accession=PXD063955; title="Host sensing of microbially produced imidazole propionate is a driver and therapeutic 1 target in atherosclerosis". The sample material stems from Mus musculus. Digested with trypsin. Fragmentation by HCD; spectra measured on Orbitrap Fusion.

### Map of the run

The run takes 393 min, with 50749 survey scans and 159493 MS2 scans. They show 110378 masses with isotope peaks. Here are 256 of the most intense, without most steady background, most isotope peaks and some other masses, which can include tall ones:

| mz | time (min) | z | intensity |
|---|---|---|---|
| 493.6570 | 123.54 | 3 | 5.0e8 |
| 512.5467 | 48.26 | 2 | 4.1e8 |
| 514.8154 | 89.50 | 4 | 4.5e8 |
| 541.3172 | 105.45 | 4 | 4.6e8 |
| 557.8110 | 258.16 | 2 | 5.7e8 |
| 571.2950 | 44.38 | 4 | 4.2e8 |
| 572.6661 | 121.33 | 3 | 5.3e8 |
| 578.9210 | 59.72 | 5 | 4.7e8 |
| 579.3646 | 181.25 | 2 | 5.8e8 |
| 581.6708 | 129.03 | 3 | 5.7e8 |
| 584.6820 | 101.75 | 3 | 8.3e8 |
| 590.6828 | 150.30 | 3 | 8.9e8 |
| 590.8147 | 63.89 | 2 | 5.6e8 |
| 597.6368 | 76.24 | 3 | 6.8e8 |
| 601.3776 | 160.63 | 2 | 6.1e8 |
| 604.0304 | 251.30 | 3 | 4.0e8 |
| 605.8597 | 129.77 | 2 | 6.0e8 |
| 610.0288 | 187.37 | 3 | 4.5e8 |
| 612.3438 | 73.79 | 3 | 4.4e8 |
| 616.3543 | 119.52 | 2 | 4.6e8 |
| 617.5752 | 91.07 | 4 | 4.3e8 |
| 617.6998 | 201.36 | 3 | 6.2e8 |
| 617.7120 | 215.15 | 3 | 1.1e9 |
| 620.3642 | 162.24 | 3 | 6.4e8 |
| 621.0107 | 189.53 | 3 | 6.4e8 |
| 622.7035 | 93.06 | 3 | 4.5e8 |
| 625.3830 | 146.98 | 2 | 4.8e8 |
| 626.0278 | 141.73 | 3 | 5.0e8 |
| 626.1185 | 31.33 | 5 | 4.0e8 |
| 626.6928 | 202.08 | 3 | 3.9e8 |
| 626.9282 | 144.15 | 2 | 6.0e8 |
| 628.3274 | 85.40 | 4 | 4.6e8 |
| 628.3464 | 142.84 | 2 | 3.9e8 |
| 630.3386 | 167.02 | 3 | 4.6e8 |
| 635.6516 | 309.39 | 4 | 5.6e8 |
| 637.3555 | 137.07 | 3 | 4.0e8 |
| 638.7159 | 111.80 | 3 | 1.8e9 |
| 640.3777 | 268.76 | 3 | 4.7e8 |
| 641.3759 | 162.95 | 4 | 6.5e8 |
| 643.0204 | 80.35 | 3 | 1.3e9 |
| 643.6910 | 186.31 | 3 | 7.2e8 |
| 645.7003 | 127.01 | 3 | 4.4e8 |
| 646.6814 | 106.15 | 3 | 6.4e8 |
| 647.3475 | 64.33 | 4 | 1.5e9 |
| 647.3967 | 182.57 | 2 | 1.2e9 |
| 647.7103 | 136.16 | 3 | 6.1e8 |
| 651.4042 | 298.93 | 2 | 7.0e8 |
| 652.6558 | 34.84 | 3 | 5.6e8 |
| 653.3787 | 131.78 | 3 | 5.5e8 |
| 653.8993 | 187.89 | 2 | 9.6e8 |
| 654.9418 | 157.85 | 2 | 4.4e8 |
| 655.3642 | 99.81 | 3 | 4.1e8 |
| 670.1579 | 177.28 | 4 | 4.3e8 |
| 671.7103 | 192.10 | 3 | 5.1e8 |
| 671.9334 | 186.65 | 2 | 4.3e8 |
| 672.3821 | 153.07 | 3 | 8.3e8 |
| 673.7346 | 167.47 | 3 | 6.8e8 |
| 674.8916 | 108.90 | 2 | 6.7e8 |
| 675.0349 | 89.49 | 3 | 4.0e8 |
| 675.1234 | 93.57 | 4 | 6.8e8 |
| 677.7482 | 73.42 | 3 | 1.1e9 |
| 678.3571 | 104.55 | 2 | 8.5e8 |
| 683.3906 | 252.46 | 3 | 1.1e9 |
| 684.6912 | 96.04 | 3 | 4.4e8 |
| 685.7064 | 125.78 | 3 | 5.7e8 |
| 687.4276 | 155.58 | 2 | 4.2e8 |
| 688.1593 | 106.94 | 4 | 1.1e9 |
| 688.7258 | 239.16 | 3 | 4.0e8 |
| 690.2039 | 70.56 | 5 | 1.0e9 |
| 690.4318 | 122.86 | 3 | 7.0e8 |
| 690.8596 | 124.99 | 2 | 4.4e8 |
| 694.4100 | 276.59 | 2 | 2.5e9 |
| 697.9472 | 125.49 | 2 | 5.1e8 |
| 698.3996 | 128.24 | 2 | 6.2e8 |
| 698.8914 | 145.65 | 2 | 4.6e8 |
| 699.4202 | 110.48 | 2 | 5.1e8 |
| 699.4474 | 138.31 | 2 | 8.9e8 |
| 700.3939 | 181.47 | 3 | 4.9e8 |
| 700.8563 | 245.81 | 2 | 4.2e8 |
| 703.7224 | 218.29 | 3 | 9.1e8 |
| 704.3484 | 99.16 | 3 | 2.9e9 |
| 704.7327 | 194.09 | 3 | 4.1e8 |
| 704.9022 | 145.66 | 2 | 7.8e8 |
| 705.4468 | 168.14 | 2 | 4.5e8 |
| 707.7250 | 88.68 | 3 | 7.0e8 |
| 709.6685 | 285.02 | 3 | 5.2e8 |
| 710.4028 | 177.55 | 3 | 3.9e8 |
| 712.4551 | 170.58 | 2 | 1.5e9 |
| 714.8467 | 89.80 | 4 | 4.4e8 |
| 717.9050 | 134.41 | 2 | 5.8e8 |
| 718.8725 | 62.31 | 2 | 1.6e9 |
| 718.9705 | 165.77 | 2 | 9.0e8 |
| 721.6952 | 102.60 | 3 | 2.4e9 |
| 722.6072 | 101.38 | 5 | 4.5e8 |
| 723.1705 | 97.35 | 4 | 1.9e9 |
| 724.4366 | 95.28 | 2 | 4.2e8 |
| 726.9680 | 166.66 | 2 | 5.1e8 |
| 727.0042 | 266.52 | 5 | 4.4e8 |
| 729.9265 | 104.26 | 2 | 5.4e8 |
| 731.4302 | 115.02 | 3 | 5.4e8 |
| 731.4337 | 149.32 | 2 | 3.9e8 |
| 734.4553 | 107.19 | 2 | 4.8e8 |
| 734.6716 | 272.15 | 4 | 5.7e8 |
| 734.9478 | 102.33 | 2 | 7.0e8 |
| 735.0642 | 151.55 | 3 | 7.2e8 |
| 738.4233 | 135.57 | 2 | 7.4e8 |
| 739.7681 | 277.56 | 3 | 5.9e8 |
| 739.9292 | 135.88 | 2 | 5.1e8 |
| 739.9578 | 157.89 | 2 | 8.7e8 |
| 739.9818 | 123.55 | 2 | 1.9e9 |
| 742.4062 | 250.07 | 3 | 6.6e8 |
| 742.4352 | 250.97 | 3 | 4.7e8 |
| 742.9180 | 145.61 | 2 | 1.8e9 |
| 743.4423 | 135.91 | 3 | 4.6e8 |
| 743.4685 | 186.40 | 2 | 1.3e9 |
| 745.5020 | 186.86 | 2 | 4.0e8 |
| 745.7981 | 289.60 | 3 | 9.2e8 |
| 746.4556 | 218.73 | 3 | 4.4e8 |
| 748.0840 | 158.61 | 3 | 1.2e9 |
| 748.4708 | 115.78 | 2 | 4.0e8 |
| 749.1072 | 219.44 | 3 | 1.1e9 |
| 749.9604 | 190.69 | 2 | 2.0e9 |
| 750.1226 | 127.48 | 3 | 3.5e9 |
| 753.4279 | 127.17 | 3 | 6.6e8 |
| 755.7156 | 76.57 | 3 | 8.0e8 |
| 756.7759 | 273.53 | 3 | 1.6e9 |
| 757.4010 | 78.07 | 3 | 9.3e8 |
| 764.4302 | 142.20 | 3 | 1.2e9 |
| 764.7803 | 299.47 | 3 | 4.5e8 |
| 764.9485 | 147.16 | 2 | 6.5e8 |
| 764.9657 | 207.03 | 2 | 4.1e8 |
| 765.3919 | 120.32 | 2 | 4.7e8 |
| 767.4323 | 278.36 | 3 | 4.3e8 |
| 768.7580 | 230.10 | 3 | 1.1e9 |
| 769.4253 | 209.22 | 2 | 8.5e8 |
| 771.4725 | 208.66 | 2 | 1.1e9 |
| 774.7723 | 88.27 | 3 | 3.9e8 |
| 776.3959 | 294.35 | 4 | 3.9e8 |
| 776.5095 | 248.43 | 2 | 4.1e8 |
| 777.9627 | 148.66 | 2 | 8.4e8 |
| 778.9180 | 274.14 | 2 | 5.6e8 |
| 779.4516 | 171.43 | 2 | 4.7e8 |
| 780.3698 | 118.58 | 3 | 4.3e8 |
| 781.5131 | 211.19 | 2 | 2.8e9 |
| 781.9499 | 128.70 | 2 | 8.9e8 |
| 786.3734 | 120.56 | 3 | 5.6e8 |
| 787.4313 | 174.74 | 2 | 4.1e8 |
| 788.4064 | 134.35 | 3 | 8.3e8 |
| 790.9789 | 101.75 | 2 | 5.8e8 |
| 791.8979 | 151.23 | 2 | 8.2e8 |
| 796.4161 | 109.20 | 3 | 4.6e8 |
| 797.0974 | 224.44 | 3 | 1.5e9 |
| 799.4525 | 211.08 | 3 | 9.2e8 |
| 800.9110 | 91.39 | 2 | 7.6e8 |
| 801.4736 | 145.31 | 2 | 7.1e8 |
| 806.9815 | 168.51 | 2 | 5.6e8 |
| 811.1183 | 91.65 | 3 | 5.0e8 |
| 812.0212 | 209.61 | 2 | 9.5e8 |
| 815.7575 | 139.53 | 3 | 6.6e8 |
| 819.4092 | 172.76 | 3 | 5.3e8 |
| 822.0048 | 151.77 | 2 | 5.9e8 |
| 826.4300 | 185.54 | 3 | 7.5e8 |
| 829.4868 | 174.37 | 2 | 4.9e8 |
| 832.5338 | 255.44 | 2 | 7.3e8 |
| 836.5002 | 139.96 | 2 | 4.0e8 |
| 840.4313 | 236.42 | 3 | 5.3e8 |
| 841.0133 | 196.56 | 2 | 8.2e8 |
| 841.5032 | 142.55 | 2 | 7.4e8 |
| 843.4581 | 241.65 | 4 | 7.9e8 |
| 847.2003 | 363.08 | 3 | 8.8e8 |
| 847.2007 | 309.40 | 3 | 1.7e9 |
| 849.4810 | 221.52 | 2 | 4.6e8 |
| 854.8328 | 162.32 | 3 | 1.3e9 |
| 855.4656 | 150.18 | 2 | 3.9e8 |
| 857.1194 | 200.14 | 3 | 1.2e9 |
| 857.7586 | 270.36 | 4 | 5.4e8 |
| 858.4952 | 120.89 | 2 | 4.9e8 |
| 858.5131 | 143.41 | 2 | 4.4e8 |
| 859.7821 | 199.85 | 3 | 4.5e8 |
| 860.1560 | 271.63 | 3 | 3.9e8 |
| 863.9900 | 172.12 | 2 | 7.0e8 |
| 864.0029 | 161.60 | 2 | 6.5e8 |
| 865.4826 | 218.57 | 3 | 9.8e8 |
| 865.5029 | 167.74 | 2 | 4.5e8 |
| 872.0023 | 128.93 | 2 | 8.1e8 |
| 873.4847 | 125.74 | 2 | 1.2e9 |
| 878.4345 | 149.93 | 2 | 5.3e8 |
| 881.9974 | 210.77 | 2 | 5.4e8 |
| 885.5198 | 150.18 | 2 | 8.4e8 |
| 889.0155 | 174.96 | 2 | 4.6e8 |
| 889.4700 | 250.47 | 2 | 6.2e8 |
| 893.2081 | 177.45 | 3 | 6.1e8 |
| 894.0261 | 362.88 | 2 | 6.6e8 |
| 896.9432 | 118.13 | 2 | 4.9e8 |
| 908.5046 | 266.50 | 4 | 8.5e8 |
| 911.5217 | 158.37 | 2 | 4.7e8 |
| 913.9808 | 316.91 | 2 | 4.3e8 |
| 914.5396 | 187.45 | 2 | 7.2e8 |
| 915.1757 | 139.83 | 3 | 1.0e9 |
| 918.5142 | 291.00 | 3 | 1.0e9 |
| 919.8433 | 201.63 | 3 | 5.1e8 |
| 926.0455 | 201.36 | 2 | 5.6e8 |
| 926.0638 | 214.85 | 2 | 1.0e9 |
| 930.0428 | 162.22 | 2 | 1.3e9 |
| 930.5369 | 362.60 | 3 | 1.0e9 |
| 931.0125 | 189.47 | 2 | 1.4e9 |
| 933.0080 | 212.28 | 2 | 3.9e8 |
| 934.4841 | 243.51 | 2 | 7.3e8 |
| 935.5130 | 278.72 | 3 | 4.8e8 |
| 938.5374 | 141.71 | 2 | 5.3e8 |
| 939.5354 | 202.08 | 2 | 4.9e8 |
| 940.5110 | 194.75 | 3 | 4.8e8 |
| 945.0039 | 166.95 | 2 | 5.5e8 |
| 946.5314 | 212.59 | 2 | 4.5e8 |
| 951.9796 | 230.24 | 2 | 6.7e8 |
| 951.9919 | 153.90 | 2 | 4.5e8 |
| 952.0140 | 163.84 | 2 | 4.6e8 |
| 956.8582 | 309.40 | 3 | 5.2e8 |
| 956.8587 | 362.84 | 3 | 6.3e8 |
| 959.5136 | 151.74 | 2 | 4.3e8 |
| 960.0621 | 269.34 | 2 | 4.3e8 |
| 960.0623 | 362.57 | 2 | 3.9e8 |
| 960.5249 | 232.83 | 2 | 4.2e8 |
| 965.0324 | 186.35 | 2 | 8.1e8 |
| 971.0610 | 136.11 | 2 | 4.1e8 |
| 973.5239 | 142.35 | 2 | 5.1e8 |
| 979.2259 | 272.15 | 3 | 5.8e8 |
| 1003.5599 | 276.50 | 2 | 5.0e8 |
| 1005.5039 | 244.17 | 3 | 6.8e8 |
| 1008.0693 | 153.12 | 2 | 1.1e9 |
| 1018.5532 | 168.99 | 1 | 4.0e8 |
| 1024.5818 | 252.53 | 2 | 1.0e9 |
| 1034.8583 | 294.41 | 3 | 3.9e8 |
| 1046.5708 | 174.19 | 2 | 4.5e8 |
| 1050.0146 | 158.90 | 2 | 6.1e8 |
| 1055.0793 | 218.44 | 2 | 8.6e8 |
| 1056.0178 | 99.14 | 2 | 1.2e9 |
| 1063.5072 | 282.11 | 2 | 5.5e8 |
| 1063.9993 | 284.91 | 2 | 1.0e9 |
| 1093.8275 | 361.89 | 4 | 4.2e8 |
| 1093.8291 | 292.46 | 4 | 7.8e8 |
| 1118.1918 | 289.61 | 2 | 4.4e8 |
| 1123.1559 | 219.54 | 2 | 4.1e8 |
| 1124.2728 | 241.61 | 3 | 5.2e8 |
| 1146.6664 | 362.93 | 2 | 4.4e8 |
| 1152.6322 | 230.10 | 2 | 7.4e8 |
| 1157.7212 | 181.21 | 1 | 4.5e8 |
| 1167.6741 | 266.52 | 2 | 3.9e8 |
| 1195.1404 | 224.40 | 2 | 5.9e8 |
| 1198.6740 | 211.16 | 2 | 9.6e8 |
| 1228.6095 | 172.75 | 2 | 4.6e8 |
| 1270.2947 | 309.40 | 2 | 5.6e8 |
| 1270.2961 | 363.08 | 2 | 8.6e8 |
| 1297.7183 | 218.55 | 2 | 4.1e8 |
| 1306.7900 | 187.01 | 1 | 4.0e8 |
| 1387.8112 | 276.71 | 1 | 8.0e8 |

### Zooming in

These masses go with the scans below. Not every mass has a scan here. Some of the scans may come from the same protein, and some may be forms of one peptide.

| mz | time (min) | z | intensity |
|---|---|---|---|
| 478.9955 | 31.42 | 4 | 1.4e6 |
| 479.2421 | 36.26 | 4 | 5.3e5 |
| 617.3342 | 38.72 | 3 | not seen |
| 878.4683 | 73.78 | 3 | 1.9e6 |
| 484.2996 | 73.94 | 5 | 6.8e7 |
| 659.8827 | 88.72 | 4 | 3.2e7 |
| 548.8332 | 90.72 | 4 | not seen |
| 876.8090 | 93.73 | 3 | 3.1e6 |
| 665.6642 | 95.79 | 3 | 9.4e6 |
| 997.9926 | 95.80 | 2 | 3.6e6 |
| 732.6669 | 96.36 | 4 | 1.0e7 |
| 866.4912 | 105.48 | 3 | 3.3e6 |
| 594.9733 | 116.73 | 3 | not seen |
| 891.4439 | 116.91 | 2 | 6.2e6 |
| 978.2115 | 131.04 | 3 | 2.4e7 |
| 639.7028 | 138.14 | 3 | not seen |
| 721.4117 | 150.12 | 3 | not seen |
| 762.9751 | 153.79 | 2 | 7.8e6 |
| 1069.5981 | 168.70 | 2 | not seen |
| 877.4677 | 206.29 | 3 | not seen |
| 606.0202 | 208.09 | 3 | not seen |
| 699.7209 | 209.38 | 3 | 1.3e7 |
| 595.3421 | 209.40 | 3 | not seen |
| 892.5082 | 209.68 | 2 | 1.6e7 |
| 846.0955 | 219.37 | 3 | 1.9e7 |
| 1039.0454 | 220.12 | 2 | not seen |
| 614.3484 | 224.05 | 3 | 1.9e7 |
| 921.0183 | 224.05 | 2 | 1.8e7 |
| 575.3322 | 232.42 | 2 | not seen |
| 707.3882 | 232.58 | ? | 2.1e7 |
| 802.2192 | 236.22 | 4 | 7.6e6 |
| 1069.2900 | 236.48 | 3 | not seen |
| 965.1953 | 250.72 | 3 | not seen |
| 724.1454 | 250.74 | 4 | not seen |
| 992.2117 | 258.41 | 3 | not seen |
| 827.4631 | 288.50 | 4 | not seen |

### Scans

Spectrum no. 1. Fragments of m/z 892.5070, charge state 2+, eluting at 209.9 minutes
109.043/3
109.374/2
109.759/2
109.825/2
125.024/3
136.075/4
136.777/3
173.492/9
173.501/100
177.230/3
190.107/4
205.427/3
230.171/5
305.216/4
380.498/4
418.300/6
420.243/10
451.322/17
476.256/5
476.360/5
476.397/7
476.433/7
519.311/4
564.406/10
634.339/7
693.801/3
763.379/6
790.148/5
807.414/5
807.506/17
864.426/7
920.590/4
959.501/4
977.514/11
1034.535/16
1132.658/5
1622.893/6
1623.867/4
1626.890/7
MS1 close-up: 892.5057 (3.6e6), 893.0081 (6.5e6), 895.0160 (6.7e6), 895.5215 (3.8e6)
Likeliest peptide: [TMTpro]-DVDETIGWIK[TMTpro]
Confidence in the match: secure, 99%
Source protein: Spectrin alpha chain, non-erythrocytic 1 (Sptan1, P16546)
Peak assignments:
ion	m/z
y1	451.322
y2	564.406
y4	807.506
y5	920.590
b1	420.243
b2	519.311
b3	634.339
b4	763.379
b5	864.426
b6	977.514
b7	1034.535
b6-H2O	959.501
cleaved tag	305.216

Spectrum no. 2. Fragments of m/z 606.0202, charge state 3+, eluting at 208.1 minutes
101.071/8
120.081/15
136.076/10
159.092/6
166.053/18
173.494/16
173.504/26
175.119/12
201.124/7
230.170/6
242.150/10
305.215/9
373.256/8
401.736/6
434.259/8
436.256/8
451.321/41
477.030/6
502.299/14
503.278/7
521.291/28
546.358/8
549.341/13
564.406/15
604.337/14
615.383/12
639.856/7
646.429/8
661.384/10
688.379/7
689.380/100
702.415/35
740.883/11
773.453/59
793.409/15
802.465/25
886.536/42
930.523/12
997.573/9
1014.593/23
Likeliest peptide: [TMTpro]-ESPAIQLASLEVVR
Confidence in the match: secure, 99%
Source protein: HEAT repeat-containing protein 5A (Heatr5a, Q5PRF0)
Peak assignments:
ion	m/z
y1	175.119
y3	373.256
y4	502.299
y5	615.383
y6	702.415
y7	773.453
y8	886.536
y9	1014.593
b1	434.259
b2	521.291
b4	689.380
b5	802.465
b6	930.523
y9-NH3	997.573
b2-H2O	503.278
a4	661.384
internal SL	201.124
internal IQ	242.150
Q immonium	101.071
cleaved tag	305.215

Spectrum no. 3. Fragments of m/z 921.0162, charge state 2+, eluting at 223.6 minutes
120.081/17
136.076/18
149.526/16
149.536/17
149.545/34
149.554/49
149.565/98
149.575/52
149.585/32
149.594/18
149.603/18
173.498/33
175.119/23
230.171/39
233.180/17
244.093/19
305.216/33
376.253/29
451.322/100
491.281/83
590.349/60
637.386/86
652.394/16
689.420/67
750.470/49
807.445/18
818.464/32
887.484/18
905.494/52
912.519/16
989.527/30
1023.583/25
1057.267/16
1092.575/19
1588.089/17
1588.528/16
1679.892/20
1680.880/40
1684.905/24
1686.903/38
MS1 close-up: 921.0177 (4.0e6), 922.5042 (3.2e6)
Likeliest peptide: [TMTpro]-ADVVESWIGEK[TMTpro]
Confidence in the match: secure, 99%
Source protein: Spectrin alpha chain, non-erythrocytic 1 (Sptan1, P16546) (or a close relative)
Peak assignments:
ion	m/z
y1	451.322
y3	637.386
y4	750.470
y6	1023.583
b1	376.253
b2	491.281
b3	590.349
b4	689.420
b5	818.464
b6	905.494
b6-H2O	887.484
cleaved tag	305.216

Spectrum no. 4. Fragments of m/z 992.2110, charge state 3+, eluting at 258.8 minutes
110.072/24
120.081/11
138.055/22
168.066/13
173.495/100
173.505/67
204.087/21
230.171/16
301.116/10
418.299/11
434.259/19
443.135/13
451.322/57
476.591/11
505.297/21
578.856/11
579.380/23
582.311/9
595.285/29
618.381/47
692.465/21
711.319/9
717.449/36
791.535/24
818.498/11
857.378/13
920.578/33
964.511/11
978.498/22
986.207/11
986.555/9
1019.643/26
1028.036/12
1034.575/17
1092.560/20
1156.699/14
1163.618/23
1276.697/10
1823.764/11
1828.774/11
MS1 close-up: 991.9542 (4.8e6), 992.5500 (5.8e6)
Likeliest peptide: [TMTpro]-EAIVTSEELGQDLEHVEVLQK[TMTpro]
Confidence in the match: secure, 99%
Source protein: Spectrin alpha chain, non-erythrocytic 1 (Sptan1, P16546)
Peak assignments:
ion	m/z
y1	451.322
y2	579.380
y3	692.465
y4	791.535
y5	920.578
y6	1019.643
y7	1156.699
y7²⁺	578.856
b1	434.259
b2	505.297
b3	618.381
b4	717.449
b5	818.498
b7	1034.575
b8	1163.618
b9	1276.697
b15²⁺	978.498
b16²⁺	1028.036
b17²⁺	1092.560
precursor-H2O³⁺	986.207
internal GQD	301.116
H immonium	110.072

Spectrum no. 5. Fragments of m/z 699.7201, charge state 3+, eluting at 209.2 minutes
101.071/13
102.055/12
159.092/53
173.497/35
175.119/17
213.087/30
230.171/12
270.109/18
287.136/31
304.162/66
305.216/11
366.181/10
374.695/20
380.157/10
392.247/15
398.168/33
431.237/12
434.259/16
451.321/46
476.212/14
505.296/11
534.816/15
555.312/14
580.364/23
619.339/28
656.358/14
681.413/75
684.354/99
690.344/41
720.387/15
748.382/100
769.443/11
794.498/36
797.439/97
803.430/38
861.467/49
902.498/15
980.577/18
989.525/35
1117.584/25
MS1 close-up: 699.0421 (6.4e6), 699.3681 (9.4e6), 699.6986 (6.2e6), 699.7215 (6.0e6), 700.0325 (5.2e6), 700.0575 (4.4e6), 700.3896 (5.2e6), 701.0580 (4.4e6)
Likeliest peptide: [TMTpro]-EANELQQWITEK[TMTpro]
Confidence in the match: secure, 99%
Source protein: Spectrin alpha chain, non-erythrocytic 1 (Sptan1, P16546)
Peak assignments:
ion	m/z
y1	451.321
y2	580.364
y3	681.413
y4	794.498
y5	980.577
b1	434.259
b2	505.296
b3	619.339
b4	748.382
b5	861.467
b6	989.525
b7	1117.584
a4	720.387
Q immonium	101.071
E immonium	102.055
W immonium	159.092
cleaved tag	305.216

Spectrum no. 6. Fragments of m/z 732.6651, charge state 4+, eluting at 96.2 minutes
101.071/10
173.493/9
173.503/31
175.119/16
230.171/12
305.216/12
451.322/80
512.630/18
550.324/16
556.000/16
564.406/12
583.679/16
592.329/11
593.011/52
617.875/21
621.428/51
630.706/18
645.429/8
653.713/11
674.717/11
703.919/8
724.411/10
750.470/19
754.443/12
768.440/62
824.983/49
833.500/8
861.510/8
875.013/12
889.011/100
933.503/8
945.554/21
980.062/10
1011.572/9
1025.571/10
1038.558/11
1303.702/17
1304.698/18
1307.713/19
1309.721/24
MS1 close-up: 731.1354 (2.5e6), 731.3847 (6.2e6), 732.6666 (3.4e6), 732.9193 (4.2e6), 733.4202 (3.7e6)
Likeliest peptide: [TMTpro]-RK[TMTpro]PEDATELQLC[Carbamidomethyl]QEGIK[TMTpro]
Confidence in the match: secure, 99%
Source protein: HEAT repeat-containing protein 5A (Heatr5a, Q5PRF0)
Peak assignments:
ion	m/z
y1	451.322
y2	564.406
y3	621.428
y4	750.470
y6	1038.558
b5²⁺	617.875
b7²⁺	703.919
b8²⁺	768.440
b8³⁺	512.630
b9²⁺	824.983
b9³⁺	550.324
b10²⁺	889.011
b10³⁺	593.011
b11²⁺	945.554
b11³⁺	630.706
b12²⁺	1025.571
y5-NH3	861.510
Q immonium	101.071
cleaved tag	305.216

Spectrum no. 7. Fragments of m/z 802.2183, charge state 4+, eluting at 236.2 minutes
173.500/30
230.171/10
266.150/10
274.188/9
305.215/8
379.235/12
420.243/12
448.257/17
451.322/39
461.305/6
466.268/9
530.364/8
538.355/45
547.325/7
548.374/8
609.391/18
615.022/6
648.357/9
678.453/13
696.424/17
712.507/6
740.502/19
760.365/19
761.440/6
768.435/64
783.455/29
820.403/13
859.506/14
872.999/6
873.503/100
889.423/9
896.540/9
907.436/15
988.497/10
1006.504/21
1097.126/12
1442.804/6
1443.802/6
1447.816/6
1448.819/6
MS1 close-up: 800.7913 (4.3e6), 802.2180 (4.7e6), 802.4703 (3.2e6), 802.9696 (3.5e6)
Likeliest peptide: [TMTpro]-DVEGDSVPK[TMTpro]PLPPALSVISSASK[TMTpro]
Confidence in the match: secure, 99%
Source protein: HEAT repeat-containing protein 5A (Heatr5a, Q5PRF0)
Peak assignments:
ion	m/z
y1	451.322
y2	538.355
y3	609.391
y4	696.424
y5	783.455
y6	896.540
b1	420.243
b3	648.357
b5	820.403
b6	907.436
b7	1006.504
b9²⁺	768.435
b11²⁺	873.503
b6-H2O	889.423
b7-H2O	988.497
b16-H2O²⁺	1097.126
internal PPA	266.150
internal LPPA	379.235
internal PPALS	466.268
internal PK[TMTpro]	530.364
internal PK[TMTpro]PL	740.502
cleaved tag	305.215

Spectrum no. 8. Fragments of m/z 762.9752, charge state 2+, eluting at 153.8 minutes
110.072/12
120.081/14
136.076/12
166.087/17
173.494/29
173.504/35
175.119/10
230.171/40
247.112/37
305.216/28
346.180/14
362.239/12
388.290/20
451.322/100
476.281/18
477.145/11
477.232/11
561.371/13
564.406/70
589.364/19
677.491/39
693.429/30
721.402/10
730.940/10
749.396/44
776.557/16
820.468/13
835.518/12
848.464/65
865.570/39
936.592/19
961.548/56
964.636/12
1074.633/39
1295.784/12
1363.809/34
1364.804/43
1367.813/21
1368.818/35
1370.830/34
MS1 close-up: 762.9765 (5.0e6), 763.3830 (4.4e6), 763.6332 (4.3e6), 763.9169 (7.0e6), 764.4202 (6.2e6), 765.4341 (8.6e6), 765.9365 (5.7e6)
Likeliest peptide: [TMTpro]-GNLC[Carbamidomethyl]VILK[TMTpro]
Confidence in the match: secure, 99%
Source protein: HEAT repeat-containing protein 5A (Heatr5a, Q5PRF0)
Peak assignments:
ion	m/z
y1	451.322
y2	564.406
y3	677.491
y4	776.557
y5	936.592
b1	362.239
b2	476.281
b3	589.364
b4	749.396
b5	848.464
b6	961.548
b7	1074.633
a3	561.371
a4	721.402
a5	820.468
cleaved tag	305.216

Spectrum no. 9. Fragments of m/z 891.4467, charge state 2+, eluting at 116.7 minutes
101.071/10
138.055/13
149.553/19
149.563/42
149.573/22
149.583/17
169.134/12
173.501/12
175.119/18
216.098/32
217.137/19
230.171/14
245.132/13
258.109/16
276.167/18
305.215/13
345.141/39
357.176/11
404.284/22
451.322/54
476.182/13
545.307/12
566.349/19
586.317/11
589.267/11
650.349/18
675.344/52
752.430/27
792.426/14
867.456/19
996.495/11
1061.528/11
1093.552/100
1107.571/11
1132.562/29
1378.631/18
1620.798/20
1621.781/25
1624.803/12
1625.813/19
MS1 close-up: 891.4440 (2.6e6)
Likeliest peptide: [TMTpro]-VMDAALSDGNVETR
Confidence in the match: probable, 90%
Source protein: HEAT repeat-containing protein 5A (Heatr5a, Q5PRF0)
Peak assignments:
ion	m/z
y1	175.119
y2	276.167
y6	675.344
y10	1061.528
y11	1132.562
y13	1378.631
b1	404.284
b3	650.349
b5	792.426
b8	1107.571
internal DAA	258.109
cleaved tag	305.215

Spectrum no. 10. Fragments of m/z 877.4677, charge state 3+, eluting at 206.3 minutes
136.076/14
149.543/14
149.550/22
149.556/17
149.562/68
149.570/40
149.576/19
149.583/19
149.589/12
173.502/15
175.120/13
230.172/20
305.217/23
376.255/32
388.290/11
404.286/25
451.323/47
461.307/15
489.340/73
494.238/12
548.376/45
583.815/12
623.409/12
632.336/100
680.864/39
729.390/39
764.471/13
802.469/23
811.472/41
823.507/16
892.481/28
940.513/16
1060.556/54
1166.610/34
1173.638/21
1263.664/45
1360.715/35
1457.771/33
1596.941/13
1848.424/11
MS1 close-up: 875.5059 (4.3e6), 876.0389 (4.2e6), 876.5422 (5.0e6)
Likeliest peptide: [TMTpro]-AIPSEEELPPPPEEPVTLPER
Confidence in the match: secure, 99%
Source protein: Filamin-binding LIM protein 1 (Fblim1, Q71FD7)
Peak assignments:
ion	m/z
y1	175.120
y7	811.472
y8	940.513
y10	1166.610
y10²⁺	583.815
y11	1263.664
y11²⁺	632.336
y12	1360.715
y12²⁺	680.864
y13	1457.771
y13²⁺	729.390
b1	376.255
b2	489.340
b5	802.469
b7	1060.556
b8	1173.638
cleaved tag	305.217

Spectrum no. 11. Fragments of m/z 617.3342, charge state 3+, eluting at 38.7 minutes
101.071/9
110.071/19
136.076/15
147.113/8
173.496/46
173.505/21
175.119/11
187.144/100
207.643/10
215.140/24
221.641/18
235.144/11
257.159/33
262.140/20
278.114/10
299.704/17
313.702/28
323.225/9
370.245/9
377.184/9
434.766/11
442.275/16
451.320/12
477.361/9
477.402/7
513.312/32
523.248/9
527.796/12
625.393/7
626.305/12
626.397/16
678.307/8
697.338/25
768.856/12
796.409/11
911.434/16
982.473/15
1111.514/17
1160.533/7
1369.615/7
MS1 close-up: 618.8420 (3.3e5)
Likeliest peptide: [TMTpro]-HALLEADVAAHQDR
Confidence in the match: secure, 99%
Source protein: Spectrin alpha chain, non-erythrocytic 1 (Sptan1, P16546)
Peak assignments:
ion	m/z
y1	175.119
y5	626.305
y6	697.338
y7	796.409
y8	911.434
y9	982.473
y10	1111.514
b1	442.275
b1²⁺	221.641
b2	513.312
b2²⁺	257.159
b3	626.397
b3²⁺	313.702
b4²⁺	370.245
b5²⁺	434.766
b7²⁺	527.796
Q immonium	101.071
H immonium	110.071

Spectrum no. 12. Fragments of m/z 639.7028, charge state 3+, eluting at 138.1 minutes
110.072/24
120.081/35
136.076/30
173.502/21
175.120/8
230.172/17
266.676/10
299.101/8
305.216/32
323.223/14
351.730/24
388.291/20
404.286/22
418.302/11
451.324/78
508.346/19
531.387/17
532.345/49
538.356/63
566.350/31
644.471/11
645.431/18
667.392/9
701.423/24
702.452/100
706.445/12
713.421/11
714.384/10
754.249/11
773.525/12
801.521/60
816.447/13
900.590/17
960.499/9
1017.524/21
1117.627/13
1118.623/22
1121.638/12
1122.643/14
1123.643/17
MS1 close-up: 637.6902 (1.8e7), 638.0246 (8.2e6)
Likeliest peptide: [TMTpro]-VQIGVVGGSDYSK[TMTpro]
Confidence in the match: secure, 99%
Source protein: Phosphomannomutase 1 (Pmm1, O35621)
Peak assignments:
ion	m/z
y1	451.324
y2	538.356
y3	701.423
y4	816.447
y6	960.499
y7	1017.524
b1	404.286
b2	532.345
b3	645.431
b4	702.452
b5	801.521
b6	900.590
a5	773.525
Y immonium	136.076
cleaved tag	305.216

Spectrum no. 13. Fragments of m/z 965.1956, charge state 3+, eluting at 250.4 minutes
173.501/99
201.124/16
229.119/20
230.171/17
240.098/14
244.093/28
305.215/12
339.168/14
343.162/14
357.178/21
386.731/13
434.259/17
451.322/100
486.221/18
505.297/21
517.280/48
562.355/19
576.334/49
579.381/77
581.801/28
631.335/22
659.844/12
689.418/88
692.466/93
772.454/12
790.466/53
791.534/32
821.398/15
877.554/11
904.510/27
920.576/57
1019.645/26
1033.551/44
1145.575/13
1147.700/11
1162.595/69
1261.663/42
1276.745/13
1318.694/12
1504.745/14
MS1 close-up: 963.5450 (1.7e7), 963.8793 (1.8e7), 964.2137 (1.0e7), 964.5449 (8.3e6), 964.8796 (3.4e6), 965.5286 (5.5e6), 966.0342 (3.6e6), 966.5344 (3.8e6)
Likeliest peptide: [TMTpro]-EAALTNEEVGADLEQVEVLQK[TMTpro]
Confidence in the match: secure, 99%
Source protein: Spectrin alpha chain, non-erythrocytic 1 (Sptan1, P16546)
Peak assignments:
ion	m/z
y1	451.322
y2	579.381
y3	692.466
y4	791.534
y5	920.576
y6	1019.645
y7	1147.700
y8	1276.745
b1	434.259
b2	505.297
b3	576.334
b4	689.418
b5	790.466
b6	904.510
b7	1033.551
b8	1162.595
b9	1261.663
b10	1318.694
b12	1504.745
y2-NH3	562.355
b5-H2O	772.454
b8-NH3	1145.575
internal EV-CO	201.124
internal EV	229.119
internal NE	244.093
internal EQV-H2O	339.168
internal VGAD	343.162
internal EQV	357.178
internal DLEQ	486.221
cleaved tag	305.215

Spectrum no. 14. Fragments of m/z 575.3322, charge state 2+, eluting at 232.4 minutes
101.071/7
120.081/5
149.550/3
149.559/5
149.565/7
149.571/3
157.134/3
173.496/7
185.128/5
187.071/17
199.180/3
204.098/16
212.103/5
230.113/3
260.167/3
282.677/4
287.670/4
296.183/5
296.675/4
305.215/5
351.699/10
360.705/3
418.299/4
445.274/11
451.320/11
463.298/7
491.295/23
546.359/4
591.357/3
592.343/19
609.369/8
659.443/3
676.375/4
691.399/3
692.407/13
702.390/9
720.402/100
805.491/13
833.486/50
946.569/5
Likeliest peptide: [TMTpro]-WTQLLAN
Confidence in the match: probable, 95%
Source protein: Spectrin alpha chain, non-erythrocytic 1 (Sptan1, P16546)
Peak assignments:
ion	m/z
y2	204.098
b1	491.295
b2	592.343
b3	720.402
b4	833.486
b5	946.569
y2-NH3	187.071
b3-H2O	702.390
a1	463.298
a3	692.407
a4	805.491
internal LA-CO	157.134
internal LA	185.128
internal TQ-H2O	212.103
internal TQ	230.113
Q immonium	101.071
cleaved tag	305.215

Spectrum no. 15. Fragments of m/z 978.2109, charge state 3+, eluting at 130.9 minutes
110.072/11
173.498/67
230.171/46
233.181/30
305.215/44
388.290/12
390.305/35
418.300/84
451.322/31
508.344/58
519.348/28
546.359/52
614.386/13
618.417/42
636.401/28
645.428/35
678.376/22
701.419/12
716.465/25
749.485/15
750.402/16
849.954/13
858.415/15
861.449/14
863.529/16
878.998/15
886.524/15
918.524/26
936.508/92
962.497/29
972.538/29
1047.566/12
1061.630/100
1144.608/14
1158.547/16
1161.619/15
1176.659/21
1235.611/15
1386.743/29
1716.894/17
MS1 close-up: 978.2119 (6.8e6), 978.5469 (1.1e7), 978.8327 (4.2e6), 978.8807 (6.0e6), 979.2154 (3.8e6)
Likeliest peptide: [TMTpro]-LQVASDENYK[TMTpro]DPTNLQGK[TMTpro]
Confidence in the match: secure, 99%
Source protein: Spectrin alpha chain, non-erythrocytic 1 (Sptan1, P16546)
Peak assignments:
ion	m/z
y1	451.322
y2	508.344
y3	636.401
y4	749.485
y5	863.529
y7	1061.630
y8	1176.659
y10²⁺	886.524
y15²⁺	1144.608
b1	418.300
b2	546.359
b3	645.428
b4	716.465
b6	918.524
b7	1047.566
b8	1161.619
b10²⁺	878.998
b11²⁺	936.508
a1	390.305
precursor-NH3³⁺	972.538
cleaved tag	305.215

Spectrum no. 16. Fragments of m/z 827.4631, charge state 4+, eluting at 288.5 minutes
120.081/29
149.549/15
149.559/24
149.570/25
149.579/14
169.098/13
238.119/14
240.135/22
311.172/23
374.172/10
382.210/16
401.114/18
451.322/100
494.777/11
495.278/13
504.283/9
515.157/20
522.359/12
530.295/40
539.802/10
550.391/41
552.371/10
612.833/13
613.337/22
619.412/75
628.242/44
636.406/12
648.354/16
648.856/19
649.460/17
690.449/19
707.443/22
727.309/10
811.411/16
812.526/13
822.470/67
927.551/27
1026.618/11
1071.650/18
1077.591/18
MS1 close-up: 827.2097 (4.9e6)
Likeliest peptide: no peptide assigned
A peptide near this m/z would explain some peaks: [TMTpro]-AFLADPSAFAAAAPAAAATTAAPAAAAAPAK[TMTpro] (4+), giving y1 451.322, y2 522.359, y3 619.412, b3 636.406, y4 690.449, b4 707.443, b5 822.470, y9 1071.650, b8 1077.591

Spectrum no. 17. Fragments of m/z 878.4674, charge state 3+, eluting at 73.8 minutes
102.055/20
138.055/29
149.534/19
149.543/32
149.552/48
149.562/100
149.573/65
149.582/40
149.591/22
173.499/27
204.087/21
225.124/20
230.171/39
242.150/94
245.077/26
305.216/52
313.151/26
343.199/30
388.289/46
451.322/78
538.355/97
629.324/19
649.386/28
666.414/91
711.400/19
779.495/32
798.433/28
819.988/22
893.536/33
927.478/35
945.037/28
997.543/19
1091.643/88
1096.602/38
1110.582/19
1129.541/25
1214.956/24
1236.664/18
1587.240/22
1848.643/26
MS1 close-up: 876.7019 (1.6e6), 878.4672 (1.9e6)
Likeliest peptide: LQTASDESYK[TMTpro]DPTNIQSK[TMTpro]
Confidence in the match: secure, 99%
Source protein: Spectrin alpha chain, non-erythrocytic 1 (Sptan1, P16546)
Peak assignments:
ion	m/z
y1	451.322
y2	538.355
y3	666.414
y4	779.495
y5	893.536
y7	1091.643
y9²⁺	819.988
y11²⁺	945.037
y14²⁺	1110.582
b2	242.150
b3	343.199
y3-NH3	649.386
b2-NH3	225.124
internal DE	245.077
internal PTN	313.151
internal YK[TMTpro]D	711.400
internal SYK[TMTpro]D	798.433
E immonium	102.055
cleaved tag	305.216

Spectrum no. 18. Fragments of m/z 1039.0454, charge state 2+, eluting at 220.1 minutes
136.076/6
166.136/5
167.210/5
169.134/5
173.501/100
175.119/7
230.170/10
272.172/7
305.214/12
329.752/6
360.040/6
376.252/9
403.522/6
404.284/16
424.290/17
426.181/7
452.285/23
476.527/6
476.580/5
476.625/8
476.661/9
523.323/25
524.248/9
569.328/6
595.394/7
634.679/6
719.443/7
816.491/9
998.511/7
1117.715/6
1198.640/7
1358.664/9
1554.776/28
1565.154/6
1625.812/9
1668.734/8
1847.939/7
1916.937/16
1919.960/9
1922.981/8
Likeliest peptide: [TMTpro]-FAPVC[Carbamidomethyl]SIC[Carbamidomethyl]ENPIIPR
Confidence in the match: secure, 99%
Source protein: Filamin-binding LIM protein 1 (Fblim1, Q71FD7)
Peak assignments:
ion	m/z
y1	175.119
y2	272.172
y5	595.394
y8	998.511
y10	1198.640
y11	1358.664
y13	1554.776
y14	1625.812
b1	452.285
b2	523.323
b4	719.443
a1	424.290
cleaved tag	305.214

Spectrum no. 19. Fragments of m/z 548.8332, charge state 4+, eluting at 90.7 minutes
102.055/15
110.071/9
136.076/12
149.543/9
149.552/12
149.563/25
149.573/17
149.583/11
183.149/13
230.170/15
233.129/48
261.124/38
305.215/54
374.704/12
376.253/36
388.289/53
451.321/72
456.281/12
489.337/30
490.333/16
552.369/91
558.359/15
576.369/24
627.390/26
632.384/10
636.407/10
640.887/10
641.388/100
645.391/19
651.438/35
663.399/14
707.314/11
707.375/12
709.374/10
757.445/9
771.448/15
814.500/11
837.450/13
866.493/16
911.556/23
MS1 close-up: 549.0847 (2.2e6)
Likeliest peptide: [TMTpro]-ALSSEGK[TMTpro]PYVTK[TMTpro]
Confidence in the match: secure, 99%
Source protein: Spectrin alpha chain, non-erythrocytic 1 (Sptan1, P16546)
Peak assignments:
ion	m/z
y1	451.321
y2	552.369
y3	651.438
y4	814.500
y5	911.556
y5²⁺	456.281
b1	376.253
b2	489.337
b3	576.369
b4	663.399
b7²⁺	641.388
b9²⁺	771.448
b3-H2O	558.359
b4-H2O	645.391
b7-H2O²⁺	632.384
internal PY-CO	233.129
internal PY	261.124
internal GK[TMTpro]	490.333
E immonium	102.055
Y immonium	136.076
cleaved tag	305.215

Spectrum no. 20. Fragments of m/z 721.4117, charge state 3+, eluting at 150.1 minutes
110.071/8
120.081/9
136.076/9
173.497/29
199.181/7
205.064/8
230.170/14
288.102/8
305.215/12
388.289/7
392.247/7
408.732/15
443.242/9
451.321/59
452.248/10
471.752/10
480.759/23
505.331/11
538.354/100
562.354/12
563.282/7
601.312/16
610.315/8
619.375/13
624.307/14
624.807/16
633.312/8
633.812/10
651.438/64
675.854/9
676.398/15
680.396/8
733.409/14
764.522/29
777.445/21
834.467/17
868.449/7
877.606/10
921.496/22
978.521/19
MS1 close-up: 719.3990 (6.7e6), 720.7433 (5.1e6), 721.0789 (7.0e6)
Likeliest peptide: [TMTpro]-SRVQIGVVGGSDYSK[TMTpro] via the M+2 peak
Confidence in the match: outside chance, 25%
Also possible: [TMTpro]-SRVQ[Deamidated]IGVVGGSDYSK[TMTpro] via the M+1 peak (outside chance, 10%); something else (favoured, 65%)
The extra dalton could be deamidation or an isotope peak.
Source protein: Phosphomannomutase 1 (Pmm1, O35621), if the peptide is right
Peak assignments for the first candidate:
ion	m/z
y1	451.321
y2	538.354
y4²⁺	408.732
y5²⁺	452.248
y6²⁺	480.759
b1	392.247
y5-H2O²⁺	443.242
y6-H2O²⁺	471.752
Y immonium	136.076
cleaved tag	305.215

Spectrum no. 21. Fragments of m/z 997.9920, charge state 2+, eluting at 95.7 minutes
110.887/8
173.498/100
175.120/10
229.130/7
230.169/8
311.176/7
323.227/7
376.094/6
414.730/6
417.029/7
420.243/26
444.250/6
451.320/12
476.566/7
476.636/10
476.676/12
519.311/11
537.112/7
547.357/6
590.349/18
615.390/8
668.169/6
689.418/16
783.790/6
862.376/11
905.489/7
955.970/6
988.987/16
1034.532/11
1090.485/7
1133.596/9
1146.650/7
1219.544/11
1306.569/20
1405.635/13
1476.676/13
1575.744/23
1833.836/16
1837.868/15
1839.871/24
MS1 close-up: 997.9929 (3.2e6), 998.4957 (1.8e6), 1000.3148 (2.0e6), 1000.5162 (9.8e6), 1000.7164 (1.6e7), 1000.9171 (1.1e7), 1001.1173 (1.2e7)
Likeliest peptide: [TMTpro]-DVAVSEEVGQAAC[Carbamidomethyl]EAR
Confidence in the match: secure, 99%
Source protein: Filamin-binding LIM protein 1 (Fblim1, Q71FD7)
Peak assignments:
ion	m/z
y1	175.120
y8	862.376
y10	1090.485
y11	1219.544
y12	1306.569
y13	1405.635
y14	1476.676
y15	1575.744
b1	420.243
b2	519.311
b3	590.349
b4	689.418
b6	905.489
b7	1034.532
b8	1133.596
y2-NH3	229.130
precursor-H2O²⁺	988.987

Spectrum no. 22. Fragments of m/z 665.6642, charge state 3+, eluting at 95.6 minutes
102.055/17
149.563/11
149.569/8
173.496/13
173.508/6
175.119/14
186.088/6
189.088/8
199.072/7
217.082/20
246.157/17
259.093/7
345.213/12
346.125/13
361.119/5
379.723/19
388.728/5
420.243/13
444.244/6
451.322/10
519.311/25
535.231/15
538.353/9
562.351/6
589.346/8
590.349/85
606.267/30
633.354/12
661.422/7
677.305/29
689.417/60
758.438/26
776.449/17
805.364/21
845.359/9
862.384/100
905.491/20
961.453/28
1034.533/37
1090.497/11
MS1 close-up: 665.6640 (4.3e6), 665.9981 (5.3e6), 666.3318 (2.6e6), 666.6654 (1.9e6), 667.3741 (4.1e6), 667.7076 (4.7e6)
The same neutral mass as scan 21, in a different charge state and at about the same time. Recurring here: that scan's b2, b3, b4, b6, b7, y1, y8 and y10.
Likeliest peptide: [TMTpro]-DVAVSEEVGQAAC[Carbamidomethyl]EAR
Confidence in the match: secure, 99%
Source protein: Filamin-binding LIM protein 1 (Fblim1, Q71FD7)
Peak assignments:
ion	m/z
y1	175.119
y2	246.157
y4	535.231
y5	606.267
y6	677.305
y7	805.364
y8	862.384
y9	961.453
y10	1090.497
b1	420.243
b2	519.311
b3	590.349
b4	689.417
b5	776.449
b6	905.491
b7	1034.533
y8-NH3	845.359
b5-H2O	758.438
a3	562.351
a4	661.422
internal GQ	186.088
internal SE-CO	189.088
internal SE-H2O	199.072
internal SE	217.082
internal EE	259.093
internal SEE	346.125
internal AC[Carbamidomethyl]E	361.119
E immonium	102.055

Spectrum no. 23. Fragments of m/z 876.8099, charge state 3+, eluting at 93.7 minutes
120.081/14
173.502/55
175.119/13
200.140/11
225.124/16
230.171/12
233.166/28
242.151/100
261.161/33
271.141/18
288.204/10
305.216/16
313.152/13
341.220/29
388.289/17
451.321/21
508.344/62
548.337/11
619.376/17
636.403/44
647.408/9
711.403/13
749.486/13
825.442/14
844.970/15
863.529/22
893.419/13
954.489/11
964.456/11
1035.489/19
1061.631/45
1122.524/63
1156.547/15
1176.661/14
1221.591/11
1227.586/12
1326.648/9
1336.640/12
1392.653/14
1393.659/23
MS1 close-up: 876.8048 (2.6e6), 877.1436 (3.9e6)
Compared with scan 15, this peptide measures about 304.20 Da lighter. The peaks in common include scan 15's y1, y2, y3, y4, y5, y7 and y8. Moved by the same mass: scan 15's b2 to 242.151, b3 to 341.220.
Likeliest peptide: LQVASDENYK[TMTpro]DPTNLQGK[TMTpro]
Confidence in the match: secure, 99%
Source protein: Spectrin alpha chain, non-erythrocytic 1 (Sptan1, P16546)
Peak assignments:
ion	m/z
y1	451.321
y2	508.344
y3	636.403
y4	749.486
y5	863.529
y7	1061.631
y8	1176.661
b2	242.151
b3	341.220
y3-NH3	619.376
b2-NH3	225.124
internal PTN	313.152
internal K[TMTpro]D	548.337
internal YK[TMTpro]D	711.403
internal NYK[TMTpro]D	825.442
cleaved tag	305.216

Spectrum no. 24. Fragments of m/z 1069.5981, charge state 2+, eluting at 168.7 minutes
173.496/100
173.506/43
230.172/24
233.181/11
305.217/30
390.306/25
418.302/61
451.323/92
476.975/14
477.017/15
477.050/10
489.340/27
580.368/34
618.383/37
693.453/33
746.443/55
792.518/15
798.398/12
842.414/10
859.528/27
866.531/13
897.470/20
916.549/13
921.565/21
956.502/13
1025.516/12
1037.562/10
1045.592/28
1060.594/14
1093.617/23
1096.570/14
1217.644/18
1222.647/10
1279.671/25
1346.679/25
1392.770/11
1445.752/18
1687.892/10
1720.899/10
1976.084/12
Likeliest peptide: [TMTpro]-IAEQLGEGDEVIEK[TMTpro]
Confidence in the match: secure, 99%
Source protein: Phosphomannomutase 1 (Pmm1, O35621)
Peak assignments:
ion	m/z
y1	451.323
y2	580.368
y3	693.453
y4	792.518
y5	921.565
y7	1093.617
y8	1222.647
y9	1279.671
y10	1392.770
y13	1720.899
b1	418.302
b2	489.340
b3	618.383
b4	746.443
b5	859.528
b6	916.549
b7	1045.592
b9	1217.644
b10	1346.679
b11	1445.752
b13	1687.892
a1	390.306
precursor-H2O²⁺	1060.594
cleaved tag	305.217

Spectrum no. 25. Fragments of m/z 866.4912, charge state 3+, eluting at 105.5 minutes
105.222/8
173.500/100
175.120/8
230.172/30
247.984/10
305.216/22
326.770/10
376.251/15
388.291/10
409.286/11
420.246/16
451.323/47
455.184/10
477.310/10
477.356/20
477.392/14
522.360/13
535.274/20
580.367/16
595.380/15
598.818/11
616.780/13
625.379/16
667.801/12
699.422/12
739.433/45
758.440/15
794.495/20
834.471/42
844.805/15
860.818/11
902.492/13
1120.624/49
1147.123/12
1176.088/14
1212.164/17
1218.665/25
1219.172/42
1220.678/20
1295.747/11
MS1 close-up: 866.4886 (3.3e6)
Likeliest peptide: [TMTpro]-DSPVNK[TMTpro]VEPNDTLEK[TMTpro]
Confidence in the match: probable, 90%
Source protein: Ceramide synthase 5 (Cers5, Q9D6K9)
Peak assignments:
ion	m/z
y1	451.323
y2	580.367
y4	794.495
y7	1120.624
b1	420.246
b6²⁺	625.379
b8²⁺	739.433
b11²⁺	902.492
precursor-NH3³⁺	860.818
cleaved tag	305.216

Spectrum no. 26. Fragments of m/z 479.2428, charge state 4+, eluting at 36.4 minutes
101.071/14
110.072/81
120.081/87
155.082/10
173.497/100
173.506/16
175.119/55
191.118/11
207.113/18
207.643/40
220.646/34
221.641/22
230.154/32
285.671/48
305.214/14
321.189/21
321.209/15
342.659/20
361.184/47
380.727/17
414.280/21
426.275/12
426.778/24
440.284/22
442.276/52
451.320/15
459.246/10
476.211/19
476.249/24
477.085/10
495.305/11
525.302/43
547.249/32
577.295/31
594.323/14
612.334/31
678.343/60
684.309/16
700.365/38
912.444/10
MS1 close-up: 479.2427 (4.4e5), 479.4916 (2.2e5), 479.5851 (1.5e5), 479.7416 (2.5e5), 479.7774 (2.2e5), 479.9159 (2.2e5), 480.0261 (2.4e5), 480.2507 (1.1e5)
Likeliest peptide: [TMTpro]-HQAFEAELHAN[Deamidated]ADR
Confidence in the match: secure, 99%
Source protein: Spectrin alpha chain, non-erythrocytic 1 (Sptan1, P16546)
Peak assignments:
ion	m/z
y1	175.119
y3	361.184
y4	476.211
y5	547.249
y6	684.309
y6²⁺	342.659
b1	442.276
b1²⁺	221.641
b2²⁺	285.671
b3²⁺	321.189
b5²⁺	459.246
a1	414.280
Q immonium	101.071
H immonium	110.072
F immonium	120.081
cleaved tag	305.214

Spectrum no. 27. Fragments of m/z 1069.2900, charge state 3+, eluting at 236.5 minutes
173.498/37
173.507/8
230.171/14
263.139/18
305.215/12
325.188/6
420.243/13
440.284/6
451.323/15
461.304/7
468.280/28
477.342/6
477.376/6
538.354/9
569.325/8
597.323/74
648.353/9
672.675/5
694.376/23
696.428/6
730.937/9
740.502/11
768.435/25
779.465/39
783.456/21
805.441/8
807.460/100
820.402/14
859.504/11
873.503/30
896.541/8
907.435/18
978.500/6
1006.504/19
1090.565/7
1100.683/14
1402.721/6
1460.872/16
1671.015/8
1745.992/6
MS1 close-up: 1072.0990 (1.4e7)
Same neutral mass as scan 7, at another charge and at about the same time. Shared peaks include that scan's b7, b9²⁺, b11²⁺, y1, y2, y4, y5 and y6.
Likeliest peptide: [TMTpro]-DVEGDSVPK[TMTpro]PLPPALSVISSASK[TMTpro]
Confidence in the match: secure, 99%
Source protein: HEAT repeat-containing protein 5A (Heatr5a, Q5PRF0)
Peak assignments:
ion	m/z
y1	451.323
y2	538.354
y4	696.428
y5	783.456
y6	896.541
y12	1460.872
y12²⁺	730.937
y14	1671.015
y16²⁺	1100.683
b1	420.243
b3	648.353
b5	820.402
b6	907.435
b7	1006.504
b9²⁺	768.435
b11	1745.992
b11²⁺	873.503
internal PALSV	468.280
internal PK[TMTpro]PL	740.502
cleaved tag	305.215

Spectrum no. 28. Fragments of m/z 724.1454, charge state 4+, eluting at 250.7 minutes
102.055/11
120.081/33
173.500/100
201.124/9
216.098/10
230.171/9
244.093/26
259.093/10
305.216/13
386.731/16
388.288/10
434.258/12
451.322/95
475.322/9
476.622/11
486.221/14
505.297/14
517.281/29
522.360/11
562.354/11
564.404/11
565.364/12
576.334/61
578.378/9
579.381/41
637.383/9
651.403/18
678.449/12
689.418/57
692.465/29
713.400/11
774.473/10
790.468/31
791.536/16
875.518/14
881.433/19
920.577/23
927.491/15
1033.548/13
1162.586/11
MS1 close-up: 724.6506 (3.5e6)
Same neutral mass as scan 13, in a different charge state and at about the same time. Shared peaks include that scan's b5, b7, b8, y1, y2, y3, y4 and y5.
Likeliest peptide: [TMTpro]-EAALTNEEVGADLEQVEVLQK[TMTpro]
Confidence in the match: secure, 99%
Source protein: Spectrin alpha chain, non-erythrocytic 1 (Sptan1, P16546)
Peak assignments:
ion	m/z
y1	451.322
y2	579.381
y3	692.465
y4	791.536
y5	920.577
b1	434.258
b2	505.297
b3	576.334
b4	689.418
b5	790.468
b7	1033.548
b8	1162.586
y2-NH3	562.354
internal TN	216.098
internal NE	244.093
internal EE	259.093
internal DLEQ	486.221
E immonium	102.055
cleaved tag	305.216

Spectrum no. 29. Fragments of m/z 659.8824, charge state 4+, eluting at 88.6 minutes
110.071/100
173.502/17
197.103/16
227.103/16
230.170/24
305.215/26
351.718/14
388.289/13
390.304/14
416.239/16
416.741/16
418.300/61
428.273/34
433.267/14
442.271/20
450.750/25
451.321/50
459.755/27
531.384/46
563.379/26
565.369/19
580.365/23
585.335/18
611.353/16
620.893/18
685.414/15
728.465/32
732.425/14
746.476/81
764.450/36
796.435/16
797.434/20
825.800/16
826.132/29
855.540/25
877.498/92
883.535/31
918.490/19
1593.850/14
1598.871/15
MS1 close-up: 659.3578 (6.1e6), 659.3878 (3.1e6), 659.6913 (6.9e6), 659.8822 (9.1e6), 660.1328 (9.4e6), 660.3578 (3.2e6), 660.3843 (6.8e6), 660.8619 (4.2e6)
Likeliest peptide: [TMTpro]-LIQSHPESAEDLK[TMTpro]EK[TMTpro]
Confidence in the match: secure, 99%
Source protein: Spectrin alpha chain, non-erythrocytic 1 (Sptan1, P16546)
Peak assignments:
ion	m/z
y1	451.321
y2	580.365
y4²⁺	563.379
y5²⁺	620.893
y6²⁺	685.414
y8²⁺	764.450
y10²⁺	877.498
y10³⁺	585.335
b1	418.300
b2	531.384
b4	746.476
b5	883.535
b5²⁺	442.271
b4-H2O	728.465
b5-H2O²⁺	433.267
a1	390.304
a5	855.540
internal PE	227.103
H immonium	110.071
cleaved tag	305.215

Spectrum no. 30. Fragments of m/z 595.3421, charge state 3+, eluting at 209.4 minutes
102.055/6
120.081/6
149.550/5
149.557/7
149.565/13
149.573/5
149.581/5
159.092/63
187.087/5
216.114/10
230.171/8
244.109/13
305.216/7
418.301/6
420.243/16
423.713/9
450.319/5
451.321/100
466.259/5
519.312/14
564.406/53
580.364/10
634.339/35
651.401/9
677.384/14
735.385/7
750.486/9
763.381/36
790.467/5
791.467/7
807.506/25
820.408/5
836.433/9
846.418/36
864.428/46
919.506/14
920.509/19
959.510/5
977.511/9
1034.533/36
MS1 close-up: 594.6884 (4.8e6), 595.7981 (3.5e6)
The same neutral mass as scan 1, at another charge. Shared peaks include scan 1's b3, b4, b5, b6, b7, y1, y2 and y4.
Likeliest peptide: [TMTpro]-DVDETIGWIK[TMTpro]
Confidence in the match: secure, 99%
Source protein: Spectrin alpha chain, non-erythrocytic 1 (Sptan1, P16546)
Peak assignments:
ion	m/z
y1	451.321
y2	564.406
y3	750.486
y4	807.506
b1	420.243
b2	519.312
b3	634.339
b4	763.381
b5	864.428
b6	977.511
b7	1034.533
b5-H2O	846.418
b6-H2O	959.510
a4	735.385
a5	836.433
internal GW-CO	216.114
internal GW	244.109
E immonium	102.055
W immonium	159.092
cleaved tag	305.216
Likely interfering peptide: [TMTpro]-ISGDLEVLAEK[TMTpro] (3+), giving y2 580.364, y3 651.401, b4 677.384, b5 790.467, b6 919.506

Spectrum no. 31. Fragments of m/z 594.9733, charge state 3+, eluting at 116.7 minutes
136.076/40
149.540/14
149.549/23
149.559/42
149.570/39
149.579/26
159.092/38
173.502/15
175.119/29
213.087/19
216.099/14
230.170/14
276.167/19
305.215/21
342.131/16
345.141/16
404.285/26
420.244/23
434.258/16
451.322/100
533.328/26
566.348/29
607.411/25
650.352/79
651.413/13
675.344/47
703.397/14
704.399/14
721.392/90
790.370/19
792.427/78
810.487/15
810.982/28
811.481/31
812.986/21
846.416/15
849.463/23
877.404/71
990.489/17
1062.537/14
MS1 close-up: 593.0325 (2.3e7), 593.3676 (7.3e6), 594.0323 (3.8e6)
Likeliest peptide: [TMTpro]-VMDAALSDGNVETR via the M+1 peak
Confidence in the match: secure, 99%
Source protein: HEAT repeat-containing protein 5A (Heatr5a, Q5PRF0)
Peak assignments:
ion	m/z
y1	175.119
y2	276.167
y6	675.344
y7	790.370
y8	877.404
y9	990.489
b1	404.285
b3	650.352
b4	721.392
b5	792.427
cleaved tag	305.215

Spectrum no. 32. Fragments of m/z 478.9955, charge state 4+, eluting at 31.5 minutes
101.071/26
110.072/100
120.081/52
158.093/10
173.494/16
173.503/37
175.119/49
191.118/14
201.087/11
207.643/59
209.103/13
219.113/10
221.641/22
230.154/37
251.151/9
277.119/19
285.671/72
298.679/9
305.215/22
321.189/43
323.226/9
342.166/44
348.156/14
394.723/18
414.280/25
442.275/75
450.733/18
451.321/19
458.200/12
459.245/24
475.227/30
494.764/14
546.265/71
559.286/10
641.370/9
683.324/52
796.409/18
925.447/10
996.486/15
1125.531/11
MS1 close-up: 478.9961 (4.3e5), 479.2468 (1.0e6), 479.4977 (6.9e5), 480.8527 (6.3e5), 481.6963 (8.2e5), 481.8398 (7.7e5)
Compared with scan 26, this peptide measures about 0.99 Da lighter. The peaks in common include that scan's b1, b1²⁺, b2²⁺, b3²⁺, b5²⁺ and y1. Shifted by that mass, divided by the ion's charge: scan 26's y4 to 475.227, y5 to 546.265, y6 to 683.324, y6²⁺ to 342.166.
Likeliest peptide: [TMTpro]-HQAFEAELHANADR
Confidence in the match: secure, 99%
Source protein: Spectrin alpha chain, non-erythrocytic 1 (Sptan1, P16546)
Peak assignments:
ion	m/z
y1	175.119
y4	475.227
y5	546.265
y6	683.324
y6²⁺	342.166
y7	796.409
y8	925.447
y9	996.486
y10	1125.531
b1	442.275
b1²⁺	221.641
b2²⁺	285.671
b3	641.370
b3²⁺	321.189
b4²⁺	394.723
b5²⁺	459.245
b6²⁺	494.764
b7²⁺	559.286
y1-NH3	158.093
y4-NH3	458.200
b5-NH3²⁺	450.733
a1	414.280
internal AF-CO	191.118
internal EA	201.087
internal HA	209.103
internal AF	219.113
internal LH	251.151
internal FE	277.119
internal AFE	348.156
Q immonium	101.071
H immonium	110.072
F immonium	120.081
cleaved tag	305.215

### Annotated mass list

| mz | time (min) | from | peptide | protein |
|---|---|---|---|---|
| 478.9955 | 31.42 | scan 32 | [TMTpro]-HQAFEAELHANADR | Sptan1 |
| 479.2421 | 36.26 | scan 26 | [TMTpro]-HQAFEAELHAN[Deamidated]ADR | Sptan1 |
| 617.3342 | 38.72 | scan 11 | [TMTpro]-HALLEADVAAHQDR | Sptan1 |
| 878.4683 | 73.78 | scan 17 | LQTASDESYK[TMTpro]DPTNIQSK[TMTpro] | Sptan1 |
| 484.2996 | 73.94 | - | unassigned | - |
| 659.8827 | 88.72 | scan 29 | [TMTpro]-LIQSHPESAEDLK[TMTpro]EK[TMTpro] | Sptan1 |
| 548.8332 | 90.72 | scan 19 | [TMTpro]-ALSSEGK[TMTpro]PYVTK[TMTpro] | Sptan1 |
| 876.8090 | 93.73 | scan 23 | LQVASDENYK[TMTpro]DPTNLQGK[TMTpro] | Sptan1 |
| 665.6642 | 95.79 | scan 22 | [TMTpro]-DVAVSEEVGQAAC[Carbamidomethyl]EAR | Fblim1 |
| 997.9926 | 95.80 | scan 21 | [TMTpro]-DVAVSEEVGQAAC[Carbamidomethyl]EAR | Fblim1 |
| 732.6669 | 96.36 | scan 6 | [TMTpro]-RK[TMTpro]PEDATELQLC[Carbamidomethyl]QEGIK[TMTpro] | Heatr5a |
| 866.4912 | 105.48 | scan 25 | [TMTpro]-DSPVNK[TMTpro]VEPNDTLEK[TMTpro] | Cers5 |
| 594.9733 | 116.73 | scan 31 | [TMTpro]-VMDAALSDGNVETR via the M+1 peak | Heatr5a |
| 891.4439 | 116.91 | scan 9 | [TMTpro]-VMDAALSDGNVETR | Heatr5a |
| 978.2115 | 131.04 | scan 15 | [TMTpro]-LQVASDENYK[TMTpro]DPTNLQGK[TMTpro] | Sptan1 |
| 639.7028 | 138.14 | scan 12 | [TMTpro]-VQIGVVGGSDYSK[TMTpro] | Pmm1 |
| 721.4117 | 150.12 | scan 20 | [TMTpro]-SRVQIGVVGGSDYSK[TMTpro] via the M+2 peak (only a guess) | Pmm1, if the peptide is right |
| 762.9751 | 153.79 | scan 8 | [TMTpro]-GNLC[Carbamidomethyl]VILK[TMTpro] | Heatr5a |
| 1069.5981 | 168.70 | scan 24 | [TMTpro]-IAEQLGEGDEVIEK[TMTpro] | Pmm1 |
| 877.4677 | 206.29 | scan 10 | [TMTpro]-AIPSEEELPPPPEEPVTLPER | Fblim1 |
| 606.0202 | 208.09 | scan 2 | [TMTpro]-ESPAIQLASLEVVR | Heatr5a |
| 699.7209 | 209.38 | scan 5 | [TMTpro]-EANELQQWITEK[TMTpro] | Sptan1 |
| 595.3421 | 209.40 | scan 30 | [TMTpro]-DVDETIGWIK[TMTpro] | Sptan1 |
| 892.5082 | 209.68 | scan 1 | [TMTpro]-DVDETIGWIK[TMTpro] | Sptan1 |
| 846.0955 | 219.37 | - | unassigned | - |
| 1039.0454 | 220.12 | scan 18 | [TMTpro]-FAPVC[Carbamidomethyl]SIC[Carbamidomethyl]ENPIIPR | Fblim1 |
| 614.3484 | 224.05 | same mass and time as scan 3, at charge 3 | [TMTpro]-ADVVESWIGEK[TMTpro] | Sptan1 (or a close relative) |
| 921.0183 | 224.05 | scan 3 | [TMTpro]-ADVVESWIGEK[TMTpro] | Sptan1 (or a close relative) |
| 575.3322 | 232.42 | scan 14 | [TMTpro]-WTQLLAN | Sptan1 |
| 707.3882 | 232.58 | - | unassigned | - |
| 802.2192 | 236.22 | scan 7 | [TMTpro]-DVEGDSVPK[TMTpro]PLPPALSVISSASK[TMTpro] | Heatr5a |
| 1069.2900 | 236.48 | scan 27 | [TMTpro]-DVEGDSVPK[TMTpro]PLPPALSVISSASK[TMTpro] | Heatr5a |
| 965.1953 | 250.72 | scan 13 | [TMTpro]-EAALTNEEVGADLEQVEVLQK[TMTpro] | Sptan1 |
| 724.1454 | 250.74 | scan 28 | [TMTpro]-EAALTNEEVGADLEQVEVLQK[TMTpro] | Sptan1 |
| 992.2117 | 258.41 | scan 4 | [TMTpro]-EAIVTSEELGQDLEHVEVLQK[TMTpro] | Sptan1 |
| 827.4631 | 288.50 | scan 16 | unassigned | - |

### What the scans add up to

- Scans 1, 3, 4, 5, 11, 13, 14, 15, 17, 19, 23, 26, 28, 29, 30 and 32: 12 peptides of Spectrin alpha chain, non-erythrocytic 1 (Sptan1, P16546). These scans cover residues 64-81, 169-189, 263-272, 720-733, 1099-1131, 1299-1313, 1571-1588, 1592-1605, 1985-1995, 2065-2071 and 2415-2426 of its 2472 residues. 1 of the peptides could also come from a close relative.
- Scans 2, 6, 7, 8, 9, 27 and 31: 5 peptides of HEAT repeat-containing protein 5A (Heatr5a, Q5PRF0). These scans cover residues 394-407, 690-697, 767-789, 1618-1631 and 1908-1924 of its 2038 residues.
- Scans 10, 18, 21 and 22: 3 peptides of Filamin-binding LIM protein 1 (Fblim1, Q71FD7). These scans cover residues 23-38, 158-178 and 301-315 of its 375 residues.
- Scans 12 and 24: 2 peptides of Phosphomannomutase 1 (Pmm1, O35621). These scans cover residues 46-72 of its 262 residues. Scan 20 may belong here too.